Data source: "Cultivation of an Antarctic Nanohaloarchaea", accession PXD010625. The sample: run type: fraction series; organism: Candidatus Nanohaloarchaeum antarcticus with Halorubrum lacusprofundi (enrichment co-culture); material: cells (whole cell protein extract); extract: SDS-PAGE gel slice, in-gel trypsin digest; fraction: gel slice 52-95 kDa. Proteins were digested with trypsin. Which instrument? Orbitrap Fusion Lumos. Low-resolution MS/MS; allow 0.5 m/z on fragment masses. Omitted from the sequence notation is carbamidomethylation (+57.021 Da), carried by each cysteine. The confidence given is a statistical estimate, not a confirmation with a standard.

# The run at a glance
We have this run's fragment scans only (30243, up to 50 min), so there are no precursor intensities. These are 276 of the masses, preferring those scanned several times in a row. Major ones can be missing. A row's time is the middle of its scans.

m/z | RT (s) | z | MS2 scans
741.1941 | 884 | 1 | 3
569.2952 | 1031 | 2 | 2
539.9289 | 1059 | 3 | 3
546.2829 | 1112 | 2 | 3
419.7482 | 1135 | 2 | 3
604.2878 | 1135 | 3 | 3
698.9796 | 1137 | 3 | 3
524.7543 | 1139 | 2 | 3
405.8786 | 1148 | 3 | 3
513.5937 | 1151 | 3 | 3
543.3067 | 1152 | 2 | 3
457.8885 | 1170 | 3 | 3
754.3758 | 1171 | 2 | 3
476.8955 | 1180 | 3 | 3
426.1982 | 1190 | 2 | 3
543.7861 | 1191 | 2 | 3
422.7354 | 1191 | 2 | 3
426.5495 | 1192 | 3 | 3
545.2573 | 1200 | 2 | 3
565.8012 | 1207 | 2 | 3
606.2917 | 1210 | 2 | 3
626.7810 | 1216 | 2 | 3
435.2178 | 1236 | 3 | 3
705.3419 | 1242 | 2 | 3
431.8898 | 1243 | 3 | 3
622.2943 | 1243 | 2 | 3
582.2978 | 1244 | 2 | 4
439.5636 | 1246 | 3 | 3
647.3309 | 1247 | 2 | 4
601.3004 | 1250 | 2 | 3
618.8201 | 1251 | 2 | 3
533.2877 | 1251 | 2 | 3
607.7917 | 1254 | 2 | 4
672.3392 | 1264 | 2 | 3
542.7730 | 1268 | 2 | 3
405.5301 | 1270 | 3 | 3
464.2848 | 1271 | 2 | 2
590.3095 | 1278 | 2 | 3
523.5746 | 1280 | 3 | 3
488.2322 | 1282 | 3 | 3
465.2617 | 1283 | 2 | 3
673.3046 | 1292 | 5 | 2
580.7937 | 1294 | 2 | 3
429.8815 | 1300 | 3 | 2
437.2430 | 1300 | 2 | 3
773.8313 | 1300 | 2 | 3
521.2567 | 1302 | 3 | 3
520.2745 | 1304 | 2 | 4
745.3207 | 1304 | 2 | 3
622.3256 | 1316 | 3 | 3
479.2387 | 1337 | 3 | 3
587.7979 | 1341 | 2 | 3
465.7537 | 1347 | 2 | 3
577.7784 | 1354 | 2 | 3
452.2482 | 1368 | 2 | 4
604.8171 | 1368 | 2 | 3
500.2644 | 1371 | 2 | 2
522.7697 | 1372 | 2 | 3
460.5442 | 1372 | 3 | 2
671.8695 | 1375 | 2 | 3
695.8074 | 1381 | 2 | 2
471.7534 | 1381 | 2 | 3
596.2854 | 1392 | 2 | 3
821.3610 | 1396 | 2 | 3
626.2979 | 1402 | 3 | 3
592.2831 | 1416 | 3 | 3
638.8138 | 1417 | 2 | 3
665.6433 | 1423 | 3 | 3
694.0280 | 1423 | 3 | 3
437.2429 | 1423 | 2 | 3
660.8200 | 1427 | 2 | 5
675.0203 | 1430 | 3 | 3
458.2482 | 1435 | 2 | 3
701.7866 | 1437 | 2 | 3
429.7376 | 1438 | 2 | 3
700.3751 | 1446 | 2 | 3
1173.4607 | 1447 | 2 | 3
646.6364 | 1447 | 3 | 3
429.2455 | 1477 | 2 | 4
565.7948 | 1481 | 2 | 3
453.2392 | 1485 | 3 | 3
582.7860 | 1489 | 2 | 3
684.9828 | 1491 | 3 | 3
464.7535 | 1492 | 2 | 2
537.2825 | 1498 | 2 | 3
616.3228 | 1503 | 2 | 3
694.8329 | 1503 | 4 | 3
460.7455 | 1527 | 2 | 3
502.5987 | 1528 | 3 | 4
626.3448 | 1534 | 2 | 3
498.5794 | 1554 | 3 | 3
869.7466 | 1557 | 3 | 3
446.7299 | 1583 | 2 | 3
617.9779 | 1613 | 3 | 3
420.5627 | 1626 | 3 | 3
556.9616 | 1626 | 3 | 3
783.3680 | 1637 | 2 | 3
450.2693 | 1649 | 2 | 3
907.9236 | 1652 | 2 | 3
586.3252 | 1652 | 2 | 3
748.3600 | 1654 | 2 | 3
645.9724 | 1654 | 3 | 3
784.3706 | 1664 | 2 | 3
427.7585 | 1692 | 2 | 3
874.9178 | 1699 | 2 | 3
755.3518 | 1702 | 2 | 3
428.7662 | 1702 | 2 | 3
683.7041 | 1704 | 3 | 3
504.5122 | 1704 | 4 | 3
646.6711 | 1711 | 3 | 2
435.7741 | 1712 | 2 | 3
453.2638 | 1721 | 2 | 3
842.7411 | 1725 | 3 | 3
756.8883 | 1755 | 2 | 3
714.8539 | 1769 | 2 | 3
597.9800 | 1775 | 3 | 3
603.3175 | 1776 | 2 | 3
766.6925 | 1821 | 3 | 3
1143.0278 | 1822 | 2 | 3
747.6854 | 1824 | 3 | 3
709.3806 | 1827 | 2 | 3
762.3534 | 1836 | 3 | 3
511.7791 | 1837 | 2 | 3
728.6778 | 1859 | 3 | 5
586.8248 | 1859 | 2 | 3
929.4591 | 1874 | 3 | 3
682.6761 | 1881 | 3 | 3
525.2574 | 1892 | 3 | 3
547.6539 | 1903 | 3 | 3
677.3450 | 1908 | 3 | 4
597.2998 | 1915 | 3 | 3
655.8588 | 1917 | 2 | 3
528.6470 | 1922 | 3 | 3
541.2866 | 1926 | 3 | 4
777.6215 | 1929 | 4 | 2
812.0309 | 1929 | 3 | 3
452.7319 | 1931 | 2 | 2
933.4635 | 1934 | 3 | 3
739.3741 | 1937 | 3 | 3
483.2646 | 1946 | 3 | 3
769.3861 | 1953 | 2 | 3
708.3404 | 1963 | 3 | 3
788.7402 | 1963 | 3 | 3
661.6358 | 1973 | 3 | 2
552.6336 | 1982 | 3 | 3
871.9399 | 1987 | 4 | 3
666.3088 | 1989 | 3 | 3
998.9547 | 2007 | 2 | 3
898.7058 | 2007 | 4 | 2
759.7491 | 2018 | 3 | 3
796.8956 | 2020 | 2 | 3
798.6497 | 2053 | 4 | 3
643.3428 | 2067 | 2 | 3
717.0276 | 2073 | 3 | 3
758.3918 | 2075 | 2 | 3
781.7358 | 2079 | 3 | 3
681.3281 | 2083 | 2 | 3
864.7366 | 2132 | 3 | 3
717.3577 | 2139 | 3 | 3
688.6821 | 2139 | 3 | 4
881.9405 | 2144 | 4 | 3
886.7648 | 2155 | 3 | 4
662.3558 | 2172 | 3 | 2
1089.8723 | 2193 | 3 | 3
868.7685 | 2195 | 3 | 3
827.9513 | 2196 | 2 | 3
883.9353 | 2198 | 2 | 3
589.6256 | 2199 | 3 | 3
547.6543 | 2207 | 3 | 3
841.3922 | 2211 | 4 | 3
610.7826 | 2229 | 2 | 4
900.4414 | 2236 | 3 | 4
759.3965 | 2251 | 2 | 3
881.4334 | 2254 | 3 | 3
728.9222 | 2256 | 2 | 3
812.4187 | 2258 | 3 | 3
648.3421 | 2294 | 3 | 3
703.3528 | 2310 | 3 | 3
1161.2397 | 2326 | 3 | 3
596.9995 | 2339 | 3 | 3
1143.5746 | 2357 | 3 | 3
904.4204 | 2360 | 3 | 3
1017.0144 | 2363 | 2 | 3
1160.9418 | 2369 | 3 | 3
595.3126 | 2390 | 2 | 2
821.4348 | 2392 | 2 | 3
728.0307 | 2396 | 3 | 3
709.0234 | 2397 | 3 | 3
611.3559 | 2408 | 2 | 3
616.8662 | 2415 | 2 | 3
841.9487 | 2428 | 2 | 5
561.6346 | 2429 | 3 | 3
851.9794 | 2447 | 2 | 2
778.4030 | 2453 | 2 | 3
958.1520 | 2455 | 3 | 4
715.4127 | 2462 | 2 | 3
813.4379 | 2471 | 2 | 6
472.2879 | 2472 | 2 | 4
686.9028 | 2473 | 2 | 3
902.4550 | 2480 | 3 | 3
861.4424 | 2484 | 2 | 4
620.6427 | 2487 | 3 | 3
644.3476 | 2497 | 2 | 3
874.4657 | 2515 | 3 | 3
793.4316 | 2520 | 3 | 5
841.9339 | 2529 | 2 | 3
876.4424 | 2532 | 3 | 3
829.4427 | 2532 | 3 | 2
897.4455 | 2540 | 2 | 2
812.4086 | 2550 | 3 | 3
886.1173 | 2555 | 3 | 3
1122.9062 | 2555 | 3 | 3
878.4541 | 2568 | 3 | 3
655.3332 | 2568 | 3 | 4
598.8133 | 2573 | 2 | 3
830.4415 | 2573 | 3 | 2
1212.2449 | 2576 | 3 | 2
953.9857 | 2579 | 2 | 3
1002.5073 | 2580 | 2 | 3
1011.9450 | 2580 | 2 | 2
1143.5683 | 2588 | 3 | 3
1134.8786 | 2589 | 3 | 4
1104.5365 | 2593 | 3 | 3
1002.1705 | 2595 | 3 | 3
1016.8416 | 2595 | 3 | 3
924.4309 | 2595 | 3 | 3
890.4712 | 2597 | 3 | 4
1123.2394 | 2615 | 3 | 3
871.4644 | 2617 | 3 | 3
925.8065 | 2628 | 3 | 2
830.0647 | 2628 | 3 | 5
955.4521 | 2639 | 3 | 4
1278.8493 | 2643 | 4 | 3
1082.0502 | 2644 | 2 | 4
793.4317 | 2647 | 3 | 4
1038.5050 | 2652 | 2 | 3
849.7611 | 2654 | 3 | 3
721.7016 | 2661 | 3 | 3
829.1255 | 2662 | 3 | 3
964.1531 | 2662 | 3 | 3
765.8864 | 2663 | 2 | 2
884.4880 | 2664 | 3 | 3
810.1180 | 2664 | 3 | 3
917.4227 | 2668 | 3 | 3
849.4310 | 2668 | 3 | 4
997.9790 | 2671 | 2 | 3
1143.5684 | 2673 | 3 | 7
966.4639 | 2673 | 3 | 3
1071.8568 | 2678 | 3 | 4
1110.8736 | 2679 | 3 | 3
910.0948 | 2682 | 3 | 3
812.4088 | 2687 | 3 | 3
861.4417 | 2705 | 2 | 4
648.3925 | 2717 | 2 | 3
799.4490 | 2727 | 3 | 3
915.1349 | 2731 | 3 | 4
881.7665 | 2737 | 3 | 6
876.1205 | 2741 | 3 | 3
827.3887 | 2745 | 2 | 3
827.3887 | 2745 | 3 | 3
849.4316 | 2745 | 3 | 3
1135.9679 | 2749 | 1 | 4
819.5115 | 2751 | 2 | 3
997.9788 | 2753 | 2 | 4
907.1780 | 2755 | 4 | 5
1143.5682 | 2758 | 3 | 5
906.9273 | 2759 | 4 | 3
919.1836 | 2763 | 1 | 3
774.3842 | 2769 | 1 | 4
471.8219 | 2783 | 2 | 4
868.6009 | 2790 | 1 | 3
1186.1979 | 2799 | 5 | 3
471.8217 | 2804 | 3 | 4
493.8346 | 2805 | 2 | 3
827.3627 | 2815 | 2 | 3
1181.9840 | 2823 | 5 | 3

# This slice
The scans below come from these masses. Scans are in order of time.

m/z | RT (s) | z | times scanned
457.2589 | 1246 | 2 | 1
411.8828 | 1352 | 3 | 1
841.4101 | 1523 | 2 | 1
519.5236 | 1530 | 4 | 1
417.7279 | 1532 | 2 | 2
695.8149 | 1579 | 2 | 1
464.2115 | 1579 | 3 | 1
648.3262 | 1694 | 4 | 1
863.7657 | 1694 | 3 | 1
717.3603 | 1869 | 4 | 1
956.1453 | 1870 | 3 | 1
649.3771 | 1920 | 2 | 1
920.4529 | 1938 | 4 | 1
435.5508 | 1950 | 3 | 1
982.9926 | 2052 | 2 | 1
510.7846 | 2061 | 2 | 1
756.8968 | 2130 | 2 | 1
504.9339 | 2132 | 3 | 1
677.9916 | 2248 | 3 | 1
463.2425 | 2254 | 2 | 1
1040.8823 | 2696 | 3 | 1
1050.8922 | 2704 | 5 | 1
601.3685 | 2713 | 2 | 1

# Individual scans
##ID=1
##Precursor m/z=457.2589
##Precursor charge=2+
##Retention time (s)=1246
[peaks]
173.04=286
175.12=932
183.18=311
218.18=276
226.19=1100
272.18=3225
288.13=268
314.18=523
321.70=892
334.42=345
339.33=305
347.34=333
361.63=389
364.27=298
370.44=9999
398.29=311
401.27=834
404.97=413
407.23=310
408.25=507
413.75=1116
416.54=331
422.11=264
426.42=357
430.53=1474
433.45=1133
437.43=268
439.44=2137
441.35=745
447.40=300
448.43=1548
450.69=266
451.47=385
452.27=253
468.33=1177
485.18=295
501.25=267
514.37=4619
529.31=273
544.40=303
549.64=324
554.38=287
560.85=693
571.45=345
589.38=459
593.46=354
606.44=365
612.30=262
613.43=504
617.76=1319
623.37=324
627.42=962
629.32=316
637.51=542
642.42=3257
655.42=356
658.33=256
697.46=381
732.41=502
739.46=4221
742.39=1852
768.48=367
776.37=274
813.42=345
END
Proposed peptides: {"ASLAADIPR": "50%"}
Fragment annotation: y1 (175.12) | y2 or b3 (272.18) | y6++ (321.70) | prec-H2O++ (448.43) | a6 (501.25) | b6 (529.31) | y6 (642.42) | b8 (739.46)

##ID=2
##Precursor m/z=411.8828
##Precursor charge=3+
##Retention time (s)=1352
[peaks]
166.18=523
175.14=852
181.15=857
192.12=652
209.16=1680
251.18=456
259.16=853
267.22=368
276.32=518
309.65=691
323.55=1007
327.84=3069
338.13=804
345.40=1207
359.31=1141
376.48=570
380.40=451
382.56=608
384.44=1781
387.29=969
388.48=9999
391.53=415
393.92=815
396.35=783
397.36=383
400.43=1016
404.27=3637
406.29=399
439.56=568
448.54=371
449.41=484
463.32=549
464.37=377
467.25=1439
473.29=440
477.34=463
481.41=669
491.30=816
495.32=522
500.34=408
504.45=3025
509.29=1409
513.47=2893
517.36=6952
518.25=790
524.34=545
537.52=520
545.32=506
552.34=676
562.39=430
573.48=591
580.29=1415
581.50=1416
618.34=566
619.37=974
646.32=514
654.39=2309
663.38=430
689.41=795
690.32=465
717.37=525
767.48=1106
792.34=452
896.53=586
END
Proposed peptides: {"AHEELHLQTR": "99%"}
Fragment annotation: y1 (175.14) | a2 (181.15) | b2 (209.16) | y2-NH3 or y4++ (259.16) | y2 (276.32) | y5++ (327.84) | b3 (338.13) | b6++ (359.31) | y6++ (384.44) | y3-NH3 (387.29) | y9+++ (388.48) | y3 (404.27) | b4 (467.25) | y4-NH3 (500.34) | y8-H2O++ (504.45) | y8++ (513.47) | y4 (517.36) | y4 13C (518.25) | b5 (580.29) | y5 (654.39) | b6 (717.37) | y6 (767.48) | y7 (896.53)

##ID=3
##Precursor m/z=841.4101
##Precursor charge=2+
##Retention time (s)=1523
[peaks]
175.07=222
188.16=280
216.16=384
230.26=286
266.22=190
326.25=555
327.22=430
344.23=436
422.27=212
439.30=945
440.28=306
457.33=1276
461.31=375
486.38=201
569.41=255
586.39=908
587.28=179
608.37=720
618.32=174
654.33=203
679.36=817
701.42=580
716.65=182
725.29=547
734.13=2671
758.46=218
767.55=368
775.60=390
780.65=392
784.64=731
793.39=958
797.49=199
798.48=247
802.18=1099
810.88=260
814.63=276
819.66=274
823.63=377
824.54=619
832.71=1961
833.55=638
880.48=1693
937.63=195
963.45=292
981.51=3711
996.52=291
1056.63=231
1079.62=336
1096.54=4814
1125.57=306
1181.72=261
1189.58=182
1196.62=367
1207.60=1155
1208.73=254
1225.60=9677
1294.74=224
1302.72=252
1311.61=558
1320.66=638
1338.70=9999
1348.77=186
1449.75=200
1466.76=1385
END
Proposed peptides: {"NTKLEDTSNAFNTAR": "99%"}
Fragment annotation: y1 (175.07) | a2 (188.16) | b2 (216.16) | b3-H2O (326.25) | b3 (344.23) | b4-H2O (439.30) | b4 (457.33) | y4 (461.31) | b5-NH3 (569.41) | b5 (586.39) | b5 13C (587.28) | y5 (608.37) | y6 (679.36) | b6 (701.42) | y13++ (734.13) | y7 (793.39) | prec-H2O++ (832.71) | y8 (880.48) | y9-H2O (963.45) | y9 (981.51) | b10-H2O (1056.63) | y10 (1096.54) | y11-H2O (1207.60) | y11-H2O 13C (1208.73) | y11 (1225.60) | y12-H2O (1320.66) | y12 (1338.70) | y13-NH3 (1449.75) | y13 (1466.76)

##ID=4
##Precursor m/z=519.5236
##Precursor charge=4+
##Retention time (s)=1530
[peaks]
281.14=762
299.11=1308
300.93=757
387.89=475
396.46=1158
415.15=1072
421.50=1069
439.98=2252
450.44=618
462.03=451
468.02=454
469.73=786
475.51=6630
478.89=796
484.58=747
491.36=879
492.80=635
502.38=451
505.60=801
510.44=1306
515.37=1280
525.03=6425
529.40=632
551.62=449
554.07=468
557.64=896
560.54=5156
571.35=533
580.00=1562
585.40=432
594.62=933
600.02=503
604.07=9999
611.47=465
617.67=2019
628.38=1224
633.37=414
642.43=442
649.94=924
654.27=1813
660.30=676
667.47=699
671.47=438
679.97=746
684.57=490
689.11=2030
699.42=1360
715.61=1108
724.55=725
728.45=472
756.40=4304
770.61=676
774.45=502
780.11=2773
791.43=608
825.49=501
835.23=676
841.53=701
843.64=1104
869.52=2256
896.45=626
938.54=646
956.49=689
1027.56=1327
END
Proposed peptides: {"GADREVAGLSAVASPPEHRR": "99%"}
Fragment annotation: y6++ (396.46) | y7++ (439.98) | y8++ (475.51) | b10++ (478.89) | prec-H2O++++ (515.37) | y9++ (525.03) | b5 (529.40) | y10++ (560.54) | y11++ (604.07) | b6 (628.38) | y18+++ (649.94) | y13++ (689.11) | b7 (699.42) | y14-H2O++ (715.61) | y14++ (724.55) | a8 (728.45) | b8 (756.40) | y6 (791.43) | a9 (841.53) | b9 (869.52) | b10-H2O (938.54) | b10 (956.49) | b11 (1027.56)

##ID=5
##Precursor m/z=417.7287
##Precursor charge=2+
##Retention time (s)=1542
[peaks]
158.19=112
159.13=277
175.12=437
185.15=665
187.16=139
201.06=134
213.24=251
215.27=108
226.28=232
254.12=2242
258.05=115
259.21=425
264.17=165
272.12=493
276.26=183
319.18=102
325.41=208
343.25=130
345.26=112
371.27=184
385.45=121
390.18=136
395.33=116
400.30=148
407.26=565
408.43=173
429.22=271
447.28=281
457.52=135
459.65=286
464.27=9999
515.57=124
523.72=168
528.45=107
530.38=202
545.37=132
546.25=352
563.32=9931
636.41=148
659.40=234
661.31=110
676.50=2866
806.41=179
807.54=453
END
Proposed peptides: {"GTIVGMTR": "85%", "GTLVGMTR": "15%"}
I/L variants: identical fragment masses.
Fragment annotation, taking the likeliest candidate: b2 (159.13) | y1 (175.12) | b3-H2O (254.12) | y2-NH3 (259.21) | b3 (272.12) | y3 (407.26) | y3 13C (408.43) | y4-NH3 (447.28) | y4 (464.27) | y5-NH3 (546.25) | y5 (563.32) | y6-NH3 (659.40) | y6 (676.50)

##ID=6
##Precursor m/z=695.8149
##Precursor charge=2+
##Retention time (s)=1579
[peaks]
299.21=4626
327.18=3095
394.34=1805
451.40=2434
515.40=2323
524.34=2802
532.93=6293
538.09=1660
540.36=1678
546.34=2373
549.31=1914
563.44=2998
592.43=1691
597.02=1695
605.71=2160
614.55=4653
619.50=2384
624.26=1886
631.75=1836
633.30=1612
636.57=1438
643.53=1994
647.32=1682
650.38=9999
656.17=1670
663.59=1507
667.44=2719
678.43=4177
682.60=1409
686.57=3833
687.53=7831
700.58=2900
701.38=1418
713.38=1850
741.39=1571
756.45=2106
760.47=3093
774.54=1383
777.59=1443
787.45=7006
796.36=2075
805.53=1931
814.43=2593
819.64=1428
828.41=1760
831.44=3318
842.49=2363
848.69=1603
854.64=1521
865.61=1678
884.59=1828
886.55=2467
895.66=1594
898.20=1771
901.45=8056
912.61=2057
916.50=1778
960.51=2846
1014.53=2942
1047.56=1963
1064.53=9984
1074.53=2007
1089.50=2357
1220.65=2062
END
Proposed peptides: {"YYYNHSMLSGR": "99%"}
Fragment annotation: a2 (299.21) | b2 (327.18) | y7++ (394.34) | y8++ (451.40) | y9++ (532.93) | y5-NH3 (546.34) | y5 (563.44) | y10++ (614.55) | y6-NH3 (633.30) | y6 (650.38) | prec-H2O++ (686.57) | a5 (713.38) | b5 (741.39) | y7 (787.45) | b6 (828.41) | y8 (901.45) | y9-NH3 (1047.56) | y9 (1064.53)

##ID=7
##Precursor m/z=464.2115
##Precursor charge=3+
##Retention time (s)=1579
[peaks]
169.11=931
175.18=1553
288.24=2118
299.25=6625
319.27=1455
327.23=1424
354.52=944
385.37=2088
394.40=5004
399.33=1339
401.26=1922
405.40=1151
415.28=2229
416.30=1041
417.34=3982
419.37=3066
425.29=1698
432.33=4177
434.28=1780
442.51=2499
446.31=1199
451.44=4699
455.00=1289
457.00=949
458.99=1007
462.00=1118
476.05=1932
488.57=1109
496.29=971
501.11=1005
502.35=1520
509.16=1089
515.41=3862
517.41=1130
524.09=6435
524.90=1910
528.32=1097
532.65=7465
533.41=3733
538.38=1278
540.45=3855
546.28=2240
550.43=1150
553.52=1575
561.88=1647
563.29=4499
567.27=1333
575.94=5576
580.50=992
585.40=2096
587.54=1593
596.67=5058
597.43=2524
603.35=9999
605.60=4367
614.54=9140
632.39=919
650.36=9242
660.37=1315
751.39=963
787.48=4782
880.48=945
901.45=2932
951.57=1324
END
The same neutral mass as scan 6, at another charge and at about the same time. Recurring here: that scan's y5, y6, y7, y7++, y8, y8++, y9++ and y10++.
Proposed peptides: {"YYYNHSMLSGR": "99%"}
Fragment annotation: y1 (175.18) | a2 (299.25) | y3 (319.27) | b2 (327.23) | y7++ (394.40) | y4 (432.33) | y8++ (451.44) | y9++ (532.65) | y5-NH3 (546.28) | y5 (563.29) | b9++ (580.50) | y10++ (614.54) | y6-H2O (632.39) | y6 (650.36) | y7 (787.48) | y8 (901.45)

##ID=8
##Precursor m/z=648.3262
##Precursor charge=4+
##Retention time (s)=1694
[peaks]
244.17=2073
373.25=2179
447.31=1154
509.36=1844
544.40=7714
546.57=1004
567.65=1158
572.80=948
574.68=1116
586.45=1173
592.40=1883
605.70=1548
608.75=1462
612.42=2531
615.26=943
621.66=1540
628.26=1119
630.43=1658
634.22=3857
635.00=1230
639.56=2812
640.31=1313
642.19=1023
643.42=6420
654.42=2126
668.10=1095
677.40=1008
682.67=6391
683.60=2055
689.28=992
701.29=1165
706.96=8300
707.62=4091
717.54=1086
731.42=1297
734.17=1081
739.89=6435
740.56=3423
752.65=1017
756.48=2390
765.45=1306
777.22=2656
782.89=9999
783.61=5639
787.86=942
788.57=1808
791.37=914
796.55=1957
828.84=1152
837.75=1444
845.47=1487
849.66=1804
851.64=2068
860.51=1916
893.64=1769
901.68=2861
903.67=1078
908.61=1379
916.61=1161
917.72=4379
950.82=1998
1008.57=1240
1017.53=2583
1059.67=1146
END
Proposed peptides: {"DQEVAFPERTHATVDHIVPTGNR via the M+1 peak": "99%"}
Fragment annotation: b2 (244.17) | b3 (373.25) | y4 (447.31) | y5 (544.40) | y17+++ (634.22) | y6 (643.42) | y19+++ (706.96) | y20+++ (739.89) | y7 (756.48) | b14++ (791.37) | y15++ (837.75) | y8 (893.64) | b16-H2O++ (908.61) | b16++ (917.72) | y17++ (950.82) | y9 (1008.57) | y19++ (1059.67)

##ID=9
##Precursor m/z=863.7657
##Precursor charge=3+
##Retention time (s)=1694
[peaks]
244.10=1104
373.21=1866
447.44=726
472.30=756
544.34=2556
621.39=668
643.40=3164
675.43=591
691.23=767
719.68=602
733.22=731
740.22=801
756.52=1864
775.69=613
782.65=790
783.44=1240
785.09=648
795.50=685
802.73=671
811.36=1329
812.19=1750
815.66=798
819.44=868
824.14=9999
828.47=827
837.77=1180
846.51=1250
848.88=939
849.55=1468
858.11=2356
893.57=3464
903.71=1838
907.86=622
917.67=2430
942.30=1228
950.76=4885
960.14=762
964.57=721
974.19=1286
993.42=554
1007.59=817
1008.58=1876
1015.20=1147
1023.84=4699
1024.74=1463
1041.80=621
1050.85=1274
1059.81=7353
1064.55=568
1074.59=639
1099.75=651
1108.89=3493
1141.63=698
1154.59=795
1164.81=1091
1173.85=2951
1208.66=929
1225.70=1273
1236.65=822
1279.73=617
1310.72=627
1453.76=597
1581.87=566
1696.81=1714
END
Proposed peptides: {"DQEVAFPERTHATVDHIVPTGNR": "99%"}
Fragment annotation: b2 (244.10) | b3 (373.21) | b4 (472.30) | y5 (544.34) | y6 (643.40) | y7 (756.52) | y15-H2O++ (828.47) | y15++ (837.77) | b15++ (848.88) | prec-H2O+++ (858.11) | y8 (893.57) | b16++ (917.67) | y17++ (950.76) | b17++ (974.19) | y9 (1008.58) | b18++ or y18++ (1023.84) | y19++ (1059.81) | y20++ (1108.89) | y21-H2O++ (1164.81) | y21++ (1173.85) | y11 (1208.66) | y12 (1279.73) | b11 (1310.72) | b14 (1581.87) | b15 (1696.81)

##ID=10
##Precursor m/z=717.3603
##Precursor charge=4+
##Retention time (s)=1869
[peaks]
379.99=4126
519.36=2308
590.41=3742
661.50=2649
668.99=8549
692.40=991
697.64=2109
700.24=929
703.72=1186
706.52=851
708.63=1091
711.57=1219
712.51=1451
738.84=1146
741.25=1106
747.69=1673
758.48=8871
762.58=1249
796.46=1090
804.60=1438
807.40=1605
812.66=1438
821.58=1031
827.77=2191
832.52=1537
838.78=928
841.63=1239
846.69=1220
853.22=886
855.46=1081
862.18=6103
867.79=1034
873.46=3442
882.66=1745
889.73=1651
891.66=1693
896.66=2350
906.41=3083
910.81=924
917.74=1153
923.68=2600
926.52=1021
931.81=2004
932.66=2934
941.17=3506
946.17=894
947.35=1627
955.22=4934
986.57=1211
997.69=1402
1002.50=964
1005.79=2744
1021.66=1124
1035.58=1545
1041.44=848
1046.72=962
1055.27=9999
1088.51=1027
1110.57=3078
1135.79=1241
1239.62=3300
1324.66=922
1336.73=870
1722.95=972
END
Proposed peptides: {"VTGEPLSTHVSRDDVESALDPAASVASR": "99%"}
Fragment annotation: y8++ (379.99) | y5 (519.36) | y6 (590.41) | y7 (661.50) | y8 (758.48) | b24+++ (812.66) | y24+++ (827.77) | b16-H2O++ (853.22) | y9-H2O (855.46) | b16++ (862.18) | y9 (873.46) | y26+++ (889.73) | b17-H2O++ (896.66) | y18++ (923.68) | b18++ (941.17) | y10 (986.57) | b19++ (997.69) | b10 (1021.66) | y20++ (1041.44) | b20++ (1055.27) | y22++ (1135.79) | y26-H2O++ (1324.66) | b16 (1722.95)

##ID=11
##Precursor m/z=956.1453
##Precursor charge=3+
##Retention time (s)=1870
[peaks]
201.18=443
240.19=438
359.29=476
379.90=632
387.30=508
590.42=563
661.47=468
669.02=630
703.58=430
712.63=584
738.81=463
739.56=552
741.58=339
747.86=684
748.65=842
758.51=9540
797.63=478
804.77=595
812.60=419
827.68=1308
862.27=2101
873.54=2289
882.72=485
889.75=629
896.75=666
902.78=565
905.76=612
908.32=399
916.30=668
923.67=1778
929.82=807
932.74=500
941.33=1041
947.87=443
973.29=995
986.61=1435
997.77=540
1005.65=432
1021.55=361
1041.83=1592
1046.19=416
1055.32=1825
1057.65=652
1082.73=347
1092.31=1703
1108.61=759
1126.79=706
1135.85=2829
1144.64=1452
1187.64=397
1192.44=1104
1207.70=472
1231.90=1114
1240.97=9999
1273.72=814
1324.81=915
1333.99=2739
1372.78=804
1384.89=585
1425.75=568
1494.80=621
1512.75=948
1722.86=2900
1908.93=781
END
Same neutral mass as scan 10, at another charge and at about the same time. Shared peaks include that scan's y8, y8++, y9, y10, y18++, y20++, y22++ and y24+++.
Proposed peptides: {"VTGEPLSTHVSRDDVESALDPAASVASR": "99%"}
Fragment annotation: b2 (201.18) | b3-H2O (240.19) | a4 (359.29) | y8++ (379.90) | b4 (387.30) | y6 (590.42) | y7 (661.47) | b14++ (747.86) | y8 (758.51) | b15++ (797.63) | y24+++ (827.68) | b16++ (862.27) | y9 (873.54) | b17++ (905.76) | y18++ (923.67) | b18++ (941.33) | y19++ (973.29) | y10 (986.61) | b19++ (997.77) | b10 (1021.55) | y20++ (1041.83) | b20-H2O++ (1046.19) | b20++ (1055.32) | y11 (1057.65) | y21++ (1092.31) | b11 (1108.61) | y22++ (1135.85) | y12 (1144.64) | y23++ (1192.44) | y24-H2O++ (1231.90) | y24++ (1240.97) | y13 (1273.72) | y26-H2O++ (1324.81) | y26++ (1333.99) | y14 (1372.78) | b14 (1494.80) | b16 (1722.86)

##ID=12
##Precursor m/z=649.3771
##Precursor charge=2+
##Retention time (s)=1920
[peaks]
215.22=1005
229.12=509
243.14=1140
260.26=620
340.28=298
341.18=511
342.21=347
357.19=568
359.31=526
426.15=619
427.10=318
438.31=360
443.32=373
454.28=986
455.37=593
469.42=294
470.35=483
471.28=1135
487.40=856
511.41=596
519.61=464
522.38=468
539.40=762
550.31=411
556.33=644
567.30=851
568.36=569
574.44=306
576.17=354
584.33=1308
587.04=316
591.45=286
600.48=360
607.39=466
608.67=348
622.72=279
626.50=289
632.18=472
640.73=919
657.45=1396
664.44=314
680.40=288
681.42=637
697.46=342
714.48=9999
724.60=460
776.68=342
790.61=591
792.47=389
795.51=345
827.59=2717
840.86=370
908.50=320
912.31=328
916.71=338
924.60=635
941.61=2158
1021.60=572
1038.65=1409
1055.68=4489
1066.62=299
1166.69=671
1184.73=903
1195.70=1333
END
Proposed peptides: {"LENNLGGIQVIK": "99%"}
Fragment annotation: a2 (215.22) | b2 (243.14) | y2 (260.26) | b3-NH3 (340.28) | b3 (357.19) | y3 (359.31) | a4 (443.32) | b4-NH3 (454.28) | y4-H2O (469.42) | y4-NH3 (470.35) | b4 (471.28) | y4 (487.40) | a5 (556.33) | b5-NH3 (567.30) | b5 (584.33) | y5 (600.48) | prec-H2O++ (640.73) | y6 (657.45) | b7-H2O (680.40) | b7-NH3 (681.42) | y7-NH3 (697.46) | y7 (714.48) | y8 (827.59) | y9-NH3 (924.60) | y9 (941.61) | b10-NH3 (1021.60) | b10 (1038.65) | y10 (1055.68) | y11-H2O (1166.69) | y11 (1184.73)

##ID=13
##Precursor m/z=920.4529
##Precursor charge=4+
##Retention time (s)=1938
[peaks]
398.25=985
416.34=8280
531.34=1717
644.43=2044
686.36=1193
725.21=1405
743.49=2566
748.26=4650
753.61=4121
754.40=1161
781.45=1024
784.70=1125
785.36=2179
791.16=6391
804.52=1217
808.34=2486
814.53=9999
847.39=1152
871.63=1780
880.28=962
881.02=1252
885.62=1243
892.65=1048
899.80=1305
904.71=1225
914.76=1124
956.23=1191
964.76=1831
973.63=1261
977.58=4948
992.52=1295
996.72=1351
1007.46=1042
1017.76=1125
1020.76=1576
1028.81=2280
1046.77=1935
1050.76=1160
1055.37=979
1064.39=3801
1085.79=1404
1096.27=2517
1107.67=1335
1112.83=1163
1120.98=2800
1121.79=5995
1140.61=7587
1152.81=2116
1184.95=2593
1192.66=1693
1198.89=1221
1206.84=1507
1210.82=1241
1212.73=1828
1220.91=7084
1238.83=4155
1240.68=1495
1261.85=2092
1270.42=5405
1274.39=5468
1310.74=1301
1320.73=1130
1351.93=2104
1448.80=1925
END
Proposed peptides: {"AKELWGADHVNVQPHSGTQANQAVYYAVLDPGDK": "99%"}
Fragment annotation: y4-H2O (398.25) | y4 (416.34) | y5 (531.34) | y6 (644.43) | b13++ (725.21) | y7 (743.49) | y8 (814.53) | b8 (871.63) | b18++ (964.76) | y9 (977.58) | b19++ (1028.81) | b20++ (1064.39) | b10 (1107.67) | b21++ or b31+++ (1120.98) | y10 (1140.61) | b23++ (1220.91) | b24++ (1270.42) | y12 (1310.74) | b12 (1320.73) | b25++ (1351.93) | b13 (1448.80)

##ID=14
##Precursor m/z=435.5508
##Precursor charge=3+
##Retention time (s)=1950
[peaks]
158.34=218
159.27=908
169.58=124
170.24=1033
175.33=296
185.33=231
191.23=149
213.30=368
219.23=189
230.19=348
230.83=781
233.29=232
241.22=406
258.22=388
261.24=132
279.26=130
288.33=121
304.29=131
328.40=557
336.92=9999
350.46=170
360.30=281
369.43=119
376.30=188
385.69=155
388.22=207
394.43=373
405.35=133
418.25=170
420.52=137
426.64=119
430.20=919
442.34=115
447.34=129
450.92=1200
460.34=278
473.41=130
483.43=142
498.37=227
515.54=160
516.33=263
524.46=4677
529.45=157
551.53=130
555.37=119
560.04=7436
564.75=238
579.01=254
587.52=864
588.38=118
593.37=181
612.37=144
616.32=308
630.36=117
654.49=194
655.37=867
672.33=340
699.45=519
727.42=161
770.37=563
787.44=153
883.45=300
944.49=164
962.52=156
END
Proposed peptides: {"WAFLDPDRER": "99%"}
Fragment annotation: immonium W (159.27) | y1 (175.33) | a2 (230.19) | y3++ (230.83) | b2 (258.22) | y5++ (336.92) | y6++ (394.43) | y7++ (450.92) | y3 (460.34) | y8++ (524.46) | y9++ (560.04) | y5-NH3 (655.37) | y5 (672.33) | y6-NH3 (770.37) | y7-NH3 (883.45)

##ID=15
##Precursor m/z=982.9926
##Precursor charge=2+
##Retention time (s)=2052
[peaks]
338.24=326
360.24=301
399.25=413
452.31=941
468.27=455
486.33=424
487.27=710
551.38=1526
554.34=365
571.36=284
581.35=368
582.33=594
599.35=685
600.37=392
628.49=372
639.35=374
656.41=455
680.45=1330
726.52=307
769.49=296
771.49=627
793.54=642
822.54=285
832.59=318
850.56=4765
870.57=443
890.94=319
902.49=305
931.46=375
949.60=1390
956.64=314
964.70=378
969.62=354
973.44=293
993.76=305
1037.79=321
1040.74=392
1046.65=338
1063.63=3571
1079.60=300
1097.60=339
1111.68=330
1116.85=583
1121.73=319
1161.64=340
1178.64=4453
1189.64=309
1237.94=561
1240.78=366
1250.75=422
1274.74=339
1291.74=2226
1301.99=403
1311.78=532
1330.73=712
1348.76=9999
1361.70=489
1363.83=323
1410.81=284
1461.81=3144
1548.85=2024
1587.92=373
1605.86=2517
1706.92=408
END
Proposed peptides: {"SGNTGSLGLDNVGLEVNYR": "90%"}
Fragment annotation: y2 (338.24) | b4 (360.24) | b5-H2O (399.25) | y3 (452.31) | b6-H2O (486.33) | b6-NH3 (487.27) | y4 (551.38) | b7-H2O (599.35) | b8-H2O (656.41) | y5 (680.45) | b9-H2O (769.49) | y6 (793.54) | y7-H2O (832.59) | y7 (850.56) | b10 (902.49) | y8 (949.60) | y9-NH3 (1046.65) | y9 (1063.63) | b12-H2O (1097.60) | y10-NH3 (1161.64) | y10 (1178.64) | y11-NH3 (1274.74) | y11 (1291.74) | y12-H2O (1330.73) | y12 (1348.76) | y13 (1461.81) | y14 (1548.85) | y15-H2O (1587.92) | y15 (1605.86) | y16 (1706.92)

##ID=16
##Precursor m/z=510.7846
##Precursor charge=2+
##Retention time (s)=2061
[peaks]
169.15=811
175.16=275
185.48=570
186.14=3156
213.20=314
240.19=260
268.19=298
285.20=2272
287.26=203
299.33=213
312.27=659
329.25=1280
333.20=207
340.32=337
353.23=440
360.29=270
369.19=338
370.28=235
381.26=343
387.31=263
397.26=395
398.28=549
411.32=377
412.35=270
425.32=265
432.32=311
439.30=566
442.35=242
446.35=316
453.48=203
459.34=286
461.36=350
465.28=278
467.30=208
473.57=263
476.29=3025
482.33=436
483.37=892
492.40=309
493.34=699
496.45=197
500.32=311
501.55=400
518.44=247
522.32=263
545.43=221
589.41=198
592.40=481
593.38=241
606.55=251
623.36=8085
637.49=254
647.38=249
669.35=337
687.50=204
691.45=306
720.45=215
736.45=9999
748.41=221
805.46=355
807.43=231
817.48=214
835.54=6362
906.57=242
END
Proposed peptides: {"GQVLFFPGR": "99%"}
Fragment annotation: b2-NH3 (169.15) | y1 (175.16) | b2 (186.14) | b3-NH3 (268.19) | b3 (285.20) | y3 (329.25) | b4-NH3 (381.26) | b4 (398.28) | y4 (476.29) | b5 (545.43) | y5 (623.36) | y6 (736.45) | y7 (835.54)

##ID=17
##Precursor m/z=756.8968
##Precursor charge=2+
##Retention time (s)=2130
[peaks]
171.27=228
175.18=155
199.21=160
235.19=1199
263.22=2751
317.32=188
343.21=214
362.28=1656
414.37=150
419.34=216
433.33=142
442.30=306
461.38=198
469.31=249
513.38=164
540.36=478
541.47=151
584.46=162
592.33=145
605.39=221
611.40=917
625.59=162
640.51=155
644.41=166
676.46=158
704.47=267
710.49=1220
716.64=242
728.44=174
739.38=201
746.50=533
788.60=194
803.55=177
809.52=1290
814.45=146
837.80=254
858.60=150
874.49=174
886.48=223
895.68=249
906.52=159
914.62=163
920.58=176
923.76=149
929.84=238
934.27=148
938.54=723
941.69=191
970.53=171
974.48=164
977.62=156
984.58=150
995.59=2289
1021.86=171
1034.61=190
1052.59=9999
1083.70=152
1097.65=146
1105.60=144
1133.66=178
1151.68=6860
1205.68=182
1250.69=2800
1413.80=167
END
Proposed peptides: {"VYVVGGEVVAAMYR": "99%"}
Fragment annotation: a2 (235.19) | b2 (263.22) | b3 (362.28) | y3 (469.31) | y4 (540.36) | y4 13C (541.47) | y5 (611.40) | b7 (704.47) | y6 (710.49) | b8 (803.55) | y7 (809.52) | y8 (938.54) | y9 (995.59) | y10 (1052.59) | y11 (1151.68) | y12 (1250.69)

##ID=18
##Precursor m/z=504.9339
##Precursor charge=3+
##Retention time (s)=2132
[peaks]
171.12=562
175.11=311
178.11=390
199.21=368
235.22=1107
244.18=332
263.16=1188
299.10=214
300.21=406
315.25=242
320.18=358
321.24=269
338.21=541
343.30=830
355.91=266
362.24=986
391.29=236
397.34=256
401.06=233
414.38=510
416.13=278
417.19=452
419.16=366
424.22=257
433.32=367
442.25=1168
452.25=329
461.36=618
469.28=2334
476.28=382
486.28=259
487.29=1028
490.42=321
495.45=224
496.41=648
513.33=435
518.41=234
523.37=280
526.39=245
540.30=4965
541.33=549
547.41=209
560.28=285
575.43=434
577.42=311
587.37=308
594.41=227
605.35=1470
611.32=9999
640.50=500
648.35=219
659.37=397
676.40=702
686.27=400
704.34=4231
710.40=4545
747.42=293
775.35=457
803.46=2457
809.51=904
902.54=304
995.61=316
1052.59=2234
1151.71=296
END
The same neutral mass as scan 17, at another charge and at about the same time. Recurring here: scan 17's y3, y4, y5, y6, y7, y9, y10 and y11.
Proposed peptides: {"VYVVGGEVVAAMYR": "99%"}
Fragment annotation: y1 (175.11) | a2 or y3++ (235.22) | b2 (263.16) | y2-H2O (320.18) | y2 (338.21) | b3 (362.24) | a4 (433.32) | y3 (469.28) | b10++ (487.29) | b5 (518.41) | y4 (540.30) | y4 13C (541.33) | b6 (575.43) | y5 (611.32) | b7 (704.34) | y6 (710.40) | b8 (803.46) | y7 (809.51) | b9 (902.54) | y9 (995.61) | y10 (1052.59) | y11 (1151.71)

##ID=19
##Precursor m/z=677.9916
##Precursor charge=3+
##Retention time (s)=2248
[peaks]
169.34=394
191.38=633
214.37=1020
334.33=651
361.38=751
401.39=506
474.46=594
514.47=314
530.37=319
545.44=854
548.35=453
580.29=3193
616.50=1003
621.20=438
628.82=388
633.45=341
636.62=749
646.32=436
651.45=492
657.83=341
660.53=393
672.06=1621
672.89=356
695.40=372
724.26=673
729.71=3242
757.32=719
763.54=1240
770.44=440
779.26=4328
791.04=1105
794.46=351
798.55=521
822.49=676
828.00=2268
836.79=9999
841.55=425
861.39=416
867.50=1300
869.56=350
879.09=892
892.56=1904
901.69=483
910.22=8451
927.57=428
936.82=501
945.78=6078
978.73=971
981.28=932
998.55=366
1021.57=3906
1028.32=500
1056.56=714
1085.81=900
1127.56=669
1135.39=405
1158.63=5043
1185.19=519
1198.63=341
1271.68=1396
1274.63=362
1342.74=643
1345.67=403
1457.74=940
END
Proposed peptides: {"AAAFDVDALHEEFAAIGER": "90%"}
Fragment annotation: b3 (214.37) | y4 (474.46) | y5 (545.44) | y6 (616.50) | y11++ (636.62) | y12++ (672.06) | y13++ (729.71) | y7 (763.54) | y14++ (779.26) | y15++ or b16++ (836.79) | y8 (892.56) | y16++ (910.22) | y17++ (945.78) | y18++ (981.28) | y9 (1021.57) | y10 (1158.63) | y11 (1271.68) | y12 (1342.74) | y13 (1457.74)

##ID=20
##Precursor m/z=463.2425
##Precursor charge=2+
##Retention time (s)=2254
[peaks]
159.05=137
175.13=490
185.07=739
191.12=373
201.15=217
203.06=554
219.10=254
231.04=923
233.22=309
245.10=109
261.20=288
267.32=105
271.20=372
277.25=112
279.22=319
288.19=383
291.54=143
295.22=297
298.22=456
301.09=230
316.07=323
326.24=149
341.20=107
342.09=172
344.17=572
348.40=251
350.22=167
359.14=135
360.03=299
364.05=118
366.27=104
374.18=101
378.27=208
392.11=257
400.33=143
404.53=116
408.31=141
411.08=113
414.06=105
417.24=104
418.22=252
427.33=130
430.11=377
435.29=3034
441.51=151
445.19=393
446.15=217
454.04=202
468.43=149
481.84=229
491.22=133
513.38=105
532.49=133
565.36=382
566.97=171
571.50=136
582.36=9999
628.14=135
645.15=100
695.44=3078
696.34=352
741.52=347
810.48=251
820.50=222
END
Proposed peptides: {"DDIFFLR": "99%"}
Fragment annotation: y1 (175.13) | a2 (203.06) | b2 (231.04) | y2-NH3 (271.20) | y2 (288.19) | a3 (316.07) | b3 (344.17) | y3-NH3 (418.22) | y3 (435.29) | y4-NH3 (565.36) | y4 (582.36) | y5 (695.44) | y5 13C (696.34) | y6 (810.48)

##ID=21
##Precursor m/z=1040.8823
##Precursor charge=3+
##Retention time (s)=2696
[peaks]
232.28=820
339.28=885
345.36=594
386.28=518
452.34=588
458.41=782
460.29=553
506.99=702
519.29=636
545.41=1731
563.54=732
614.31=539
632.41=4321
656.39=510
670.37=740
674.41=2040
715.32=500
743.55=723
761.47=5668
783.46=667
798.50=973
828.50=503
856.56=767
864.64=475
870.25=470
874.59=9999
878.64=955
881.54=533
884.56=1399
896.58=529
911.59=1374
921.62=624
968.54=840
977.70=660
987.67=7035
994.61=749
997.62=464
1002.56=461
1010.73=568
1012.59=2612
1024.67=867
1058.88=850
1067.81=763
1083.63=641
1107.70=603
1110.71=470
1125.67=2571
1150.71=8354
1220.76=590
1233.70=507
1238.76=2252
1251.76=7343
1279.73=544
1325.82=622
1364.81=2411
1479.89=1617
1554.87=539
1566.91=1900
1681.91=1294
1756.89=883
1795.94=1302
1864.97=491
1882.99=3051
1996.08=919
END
Proposed peptides: {"TLKSDEPLQLLSNDSDLTYILESSLIGR": "99%"}
Fragment annotation: y2 (232.28) | y3 (345.36) | b7++ (386.28) | y4 (458.41) | b9++ (506.99) | y5 (545.41) | b10++ (563.54) | y6 (632.41) | b6-H2O (656.39) | b6 (674.41) | y7 (761.47) | y8 (874.59) | b8 (884.56) | y9 (987.67) | b9-H2O (994.61) | b9 (1012.59) | b19-H2O++ (1058.88) | b19++ (1067.81) | b10-H2O (1107.70) | b10 (1125.67) | y10 (1150.71) | b11-H2O (1220.76) | y11-H2O (1233.70) | b11 (1238.76) | y11 (1251.76) | b12 (1325.82) | y12 (1364.81) | y13 (1479.89) | b14 (1554.87) | y14 (1566.91) | y15 (1681.91) | b16 (1756.89) | y16 (1795.94) | y17-H2O (1864.97) | y17 (1882.99) | y18 (1996.08)

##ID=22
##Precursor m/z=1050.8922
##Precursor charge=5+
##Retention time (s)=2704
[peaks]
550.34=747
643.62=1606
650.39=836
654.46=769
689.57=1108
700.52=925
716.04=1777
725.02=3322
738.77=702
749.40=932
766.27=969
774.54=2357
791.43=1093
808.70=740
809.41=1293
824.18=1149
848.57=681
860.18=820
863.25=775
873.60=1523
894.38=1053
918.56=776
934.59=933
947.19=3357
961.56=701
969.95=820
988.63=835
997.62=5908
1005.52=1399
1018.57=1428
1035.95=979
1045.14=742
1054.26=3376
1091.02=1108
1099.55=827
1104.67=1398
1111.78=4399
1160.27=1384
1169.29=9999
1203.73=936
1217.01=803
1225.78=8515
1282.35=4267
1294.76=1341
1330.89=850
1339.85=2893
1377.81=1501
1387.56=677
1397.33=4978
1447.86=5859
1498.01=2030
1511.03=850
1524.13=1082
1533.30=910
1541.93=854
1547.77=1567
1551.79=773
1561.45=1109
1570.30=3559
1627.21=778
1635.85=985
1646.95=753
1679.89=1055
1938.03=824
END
Proposed peptides: not identified

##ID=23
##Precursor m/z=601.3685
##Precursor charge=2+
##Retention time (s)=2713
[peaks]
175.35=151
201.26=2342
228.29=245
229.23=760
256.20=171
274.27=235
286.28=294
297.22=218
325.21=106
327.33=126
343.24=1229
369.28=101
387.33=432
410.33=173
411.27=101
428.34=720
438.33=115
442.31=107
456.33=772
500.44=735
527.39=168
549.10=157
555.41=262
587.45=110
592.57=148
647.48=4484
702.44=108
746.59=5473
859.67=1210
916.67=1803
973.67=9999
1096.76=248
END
Proposed peptides: {"DLGGLVFLIVR": "99%"}
Fragment annotation: a2 (201.26) | b2 (229.23) | y2 (274.27) | b3 (286.28) | b4-H2O (325.21) | b4 (343.24) | y3 (387.33) | a5 (428.34) | b5-H2O (438.33) | b5 (456.33) | y4 (500.44) | b6 (555.41) | y5 (647.48) | b7 (702.44) | y6 (746.59) | y7 (859.67) | y8 (916.67) | y9 (973.67)

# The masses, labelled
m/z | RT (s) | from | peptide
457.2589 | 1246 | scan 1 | ASLAADIPR (only a guess)
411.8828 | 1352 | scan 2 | AHEELHLQTR
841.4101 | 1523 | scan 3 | NTKLEDTSNAFNTAR
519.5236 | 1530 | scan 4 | GADREVAGLSAVASPPEHRR
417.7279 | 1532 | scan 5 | GTIVGMTR
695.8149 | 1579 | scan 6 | YYYNHSMLSGR
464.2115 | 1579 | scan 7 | YYYNHSMLSGR
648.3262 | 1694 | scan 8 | DQEVAFPERTHATVDHIVPTGNR via the M+1 peak
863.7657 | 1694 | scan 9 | DQEVAFPERTHATVDHIVPTGNR
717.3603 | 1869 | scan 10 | VTGEPLSTHVSRDDVESALDPAASVASR
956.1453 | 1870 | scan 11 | VTGEPLSTHVSRDDVESALDPAASVASR
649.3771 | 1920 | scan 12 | LENNLGGIQVIK
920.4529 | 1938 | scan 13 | AKELWGADHVNVQPHSGTQANQAVYYAVLDPGDK
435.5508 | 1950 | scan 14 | WAFLDPDRER
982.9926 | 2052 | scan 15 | SGNTGSLGLDNVGLEVNYR
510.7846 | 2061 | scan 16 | GQVLFFPGR
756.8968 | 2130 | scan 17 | VYVVGGEVVAAMYR
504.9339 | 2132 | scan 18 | VYVVGGEVVAAMYR
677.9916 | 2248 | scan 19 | AAAFDVDALHEEFAAIGER
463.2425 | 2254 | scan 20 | DDIFFLR
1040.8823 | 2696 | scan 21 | TLKSDEPLQLLSNDSDLTYILESSLIGR
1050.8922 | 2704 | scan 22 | unknown
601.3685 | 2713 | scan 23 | DLGGLVFLIVR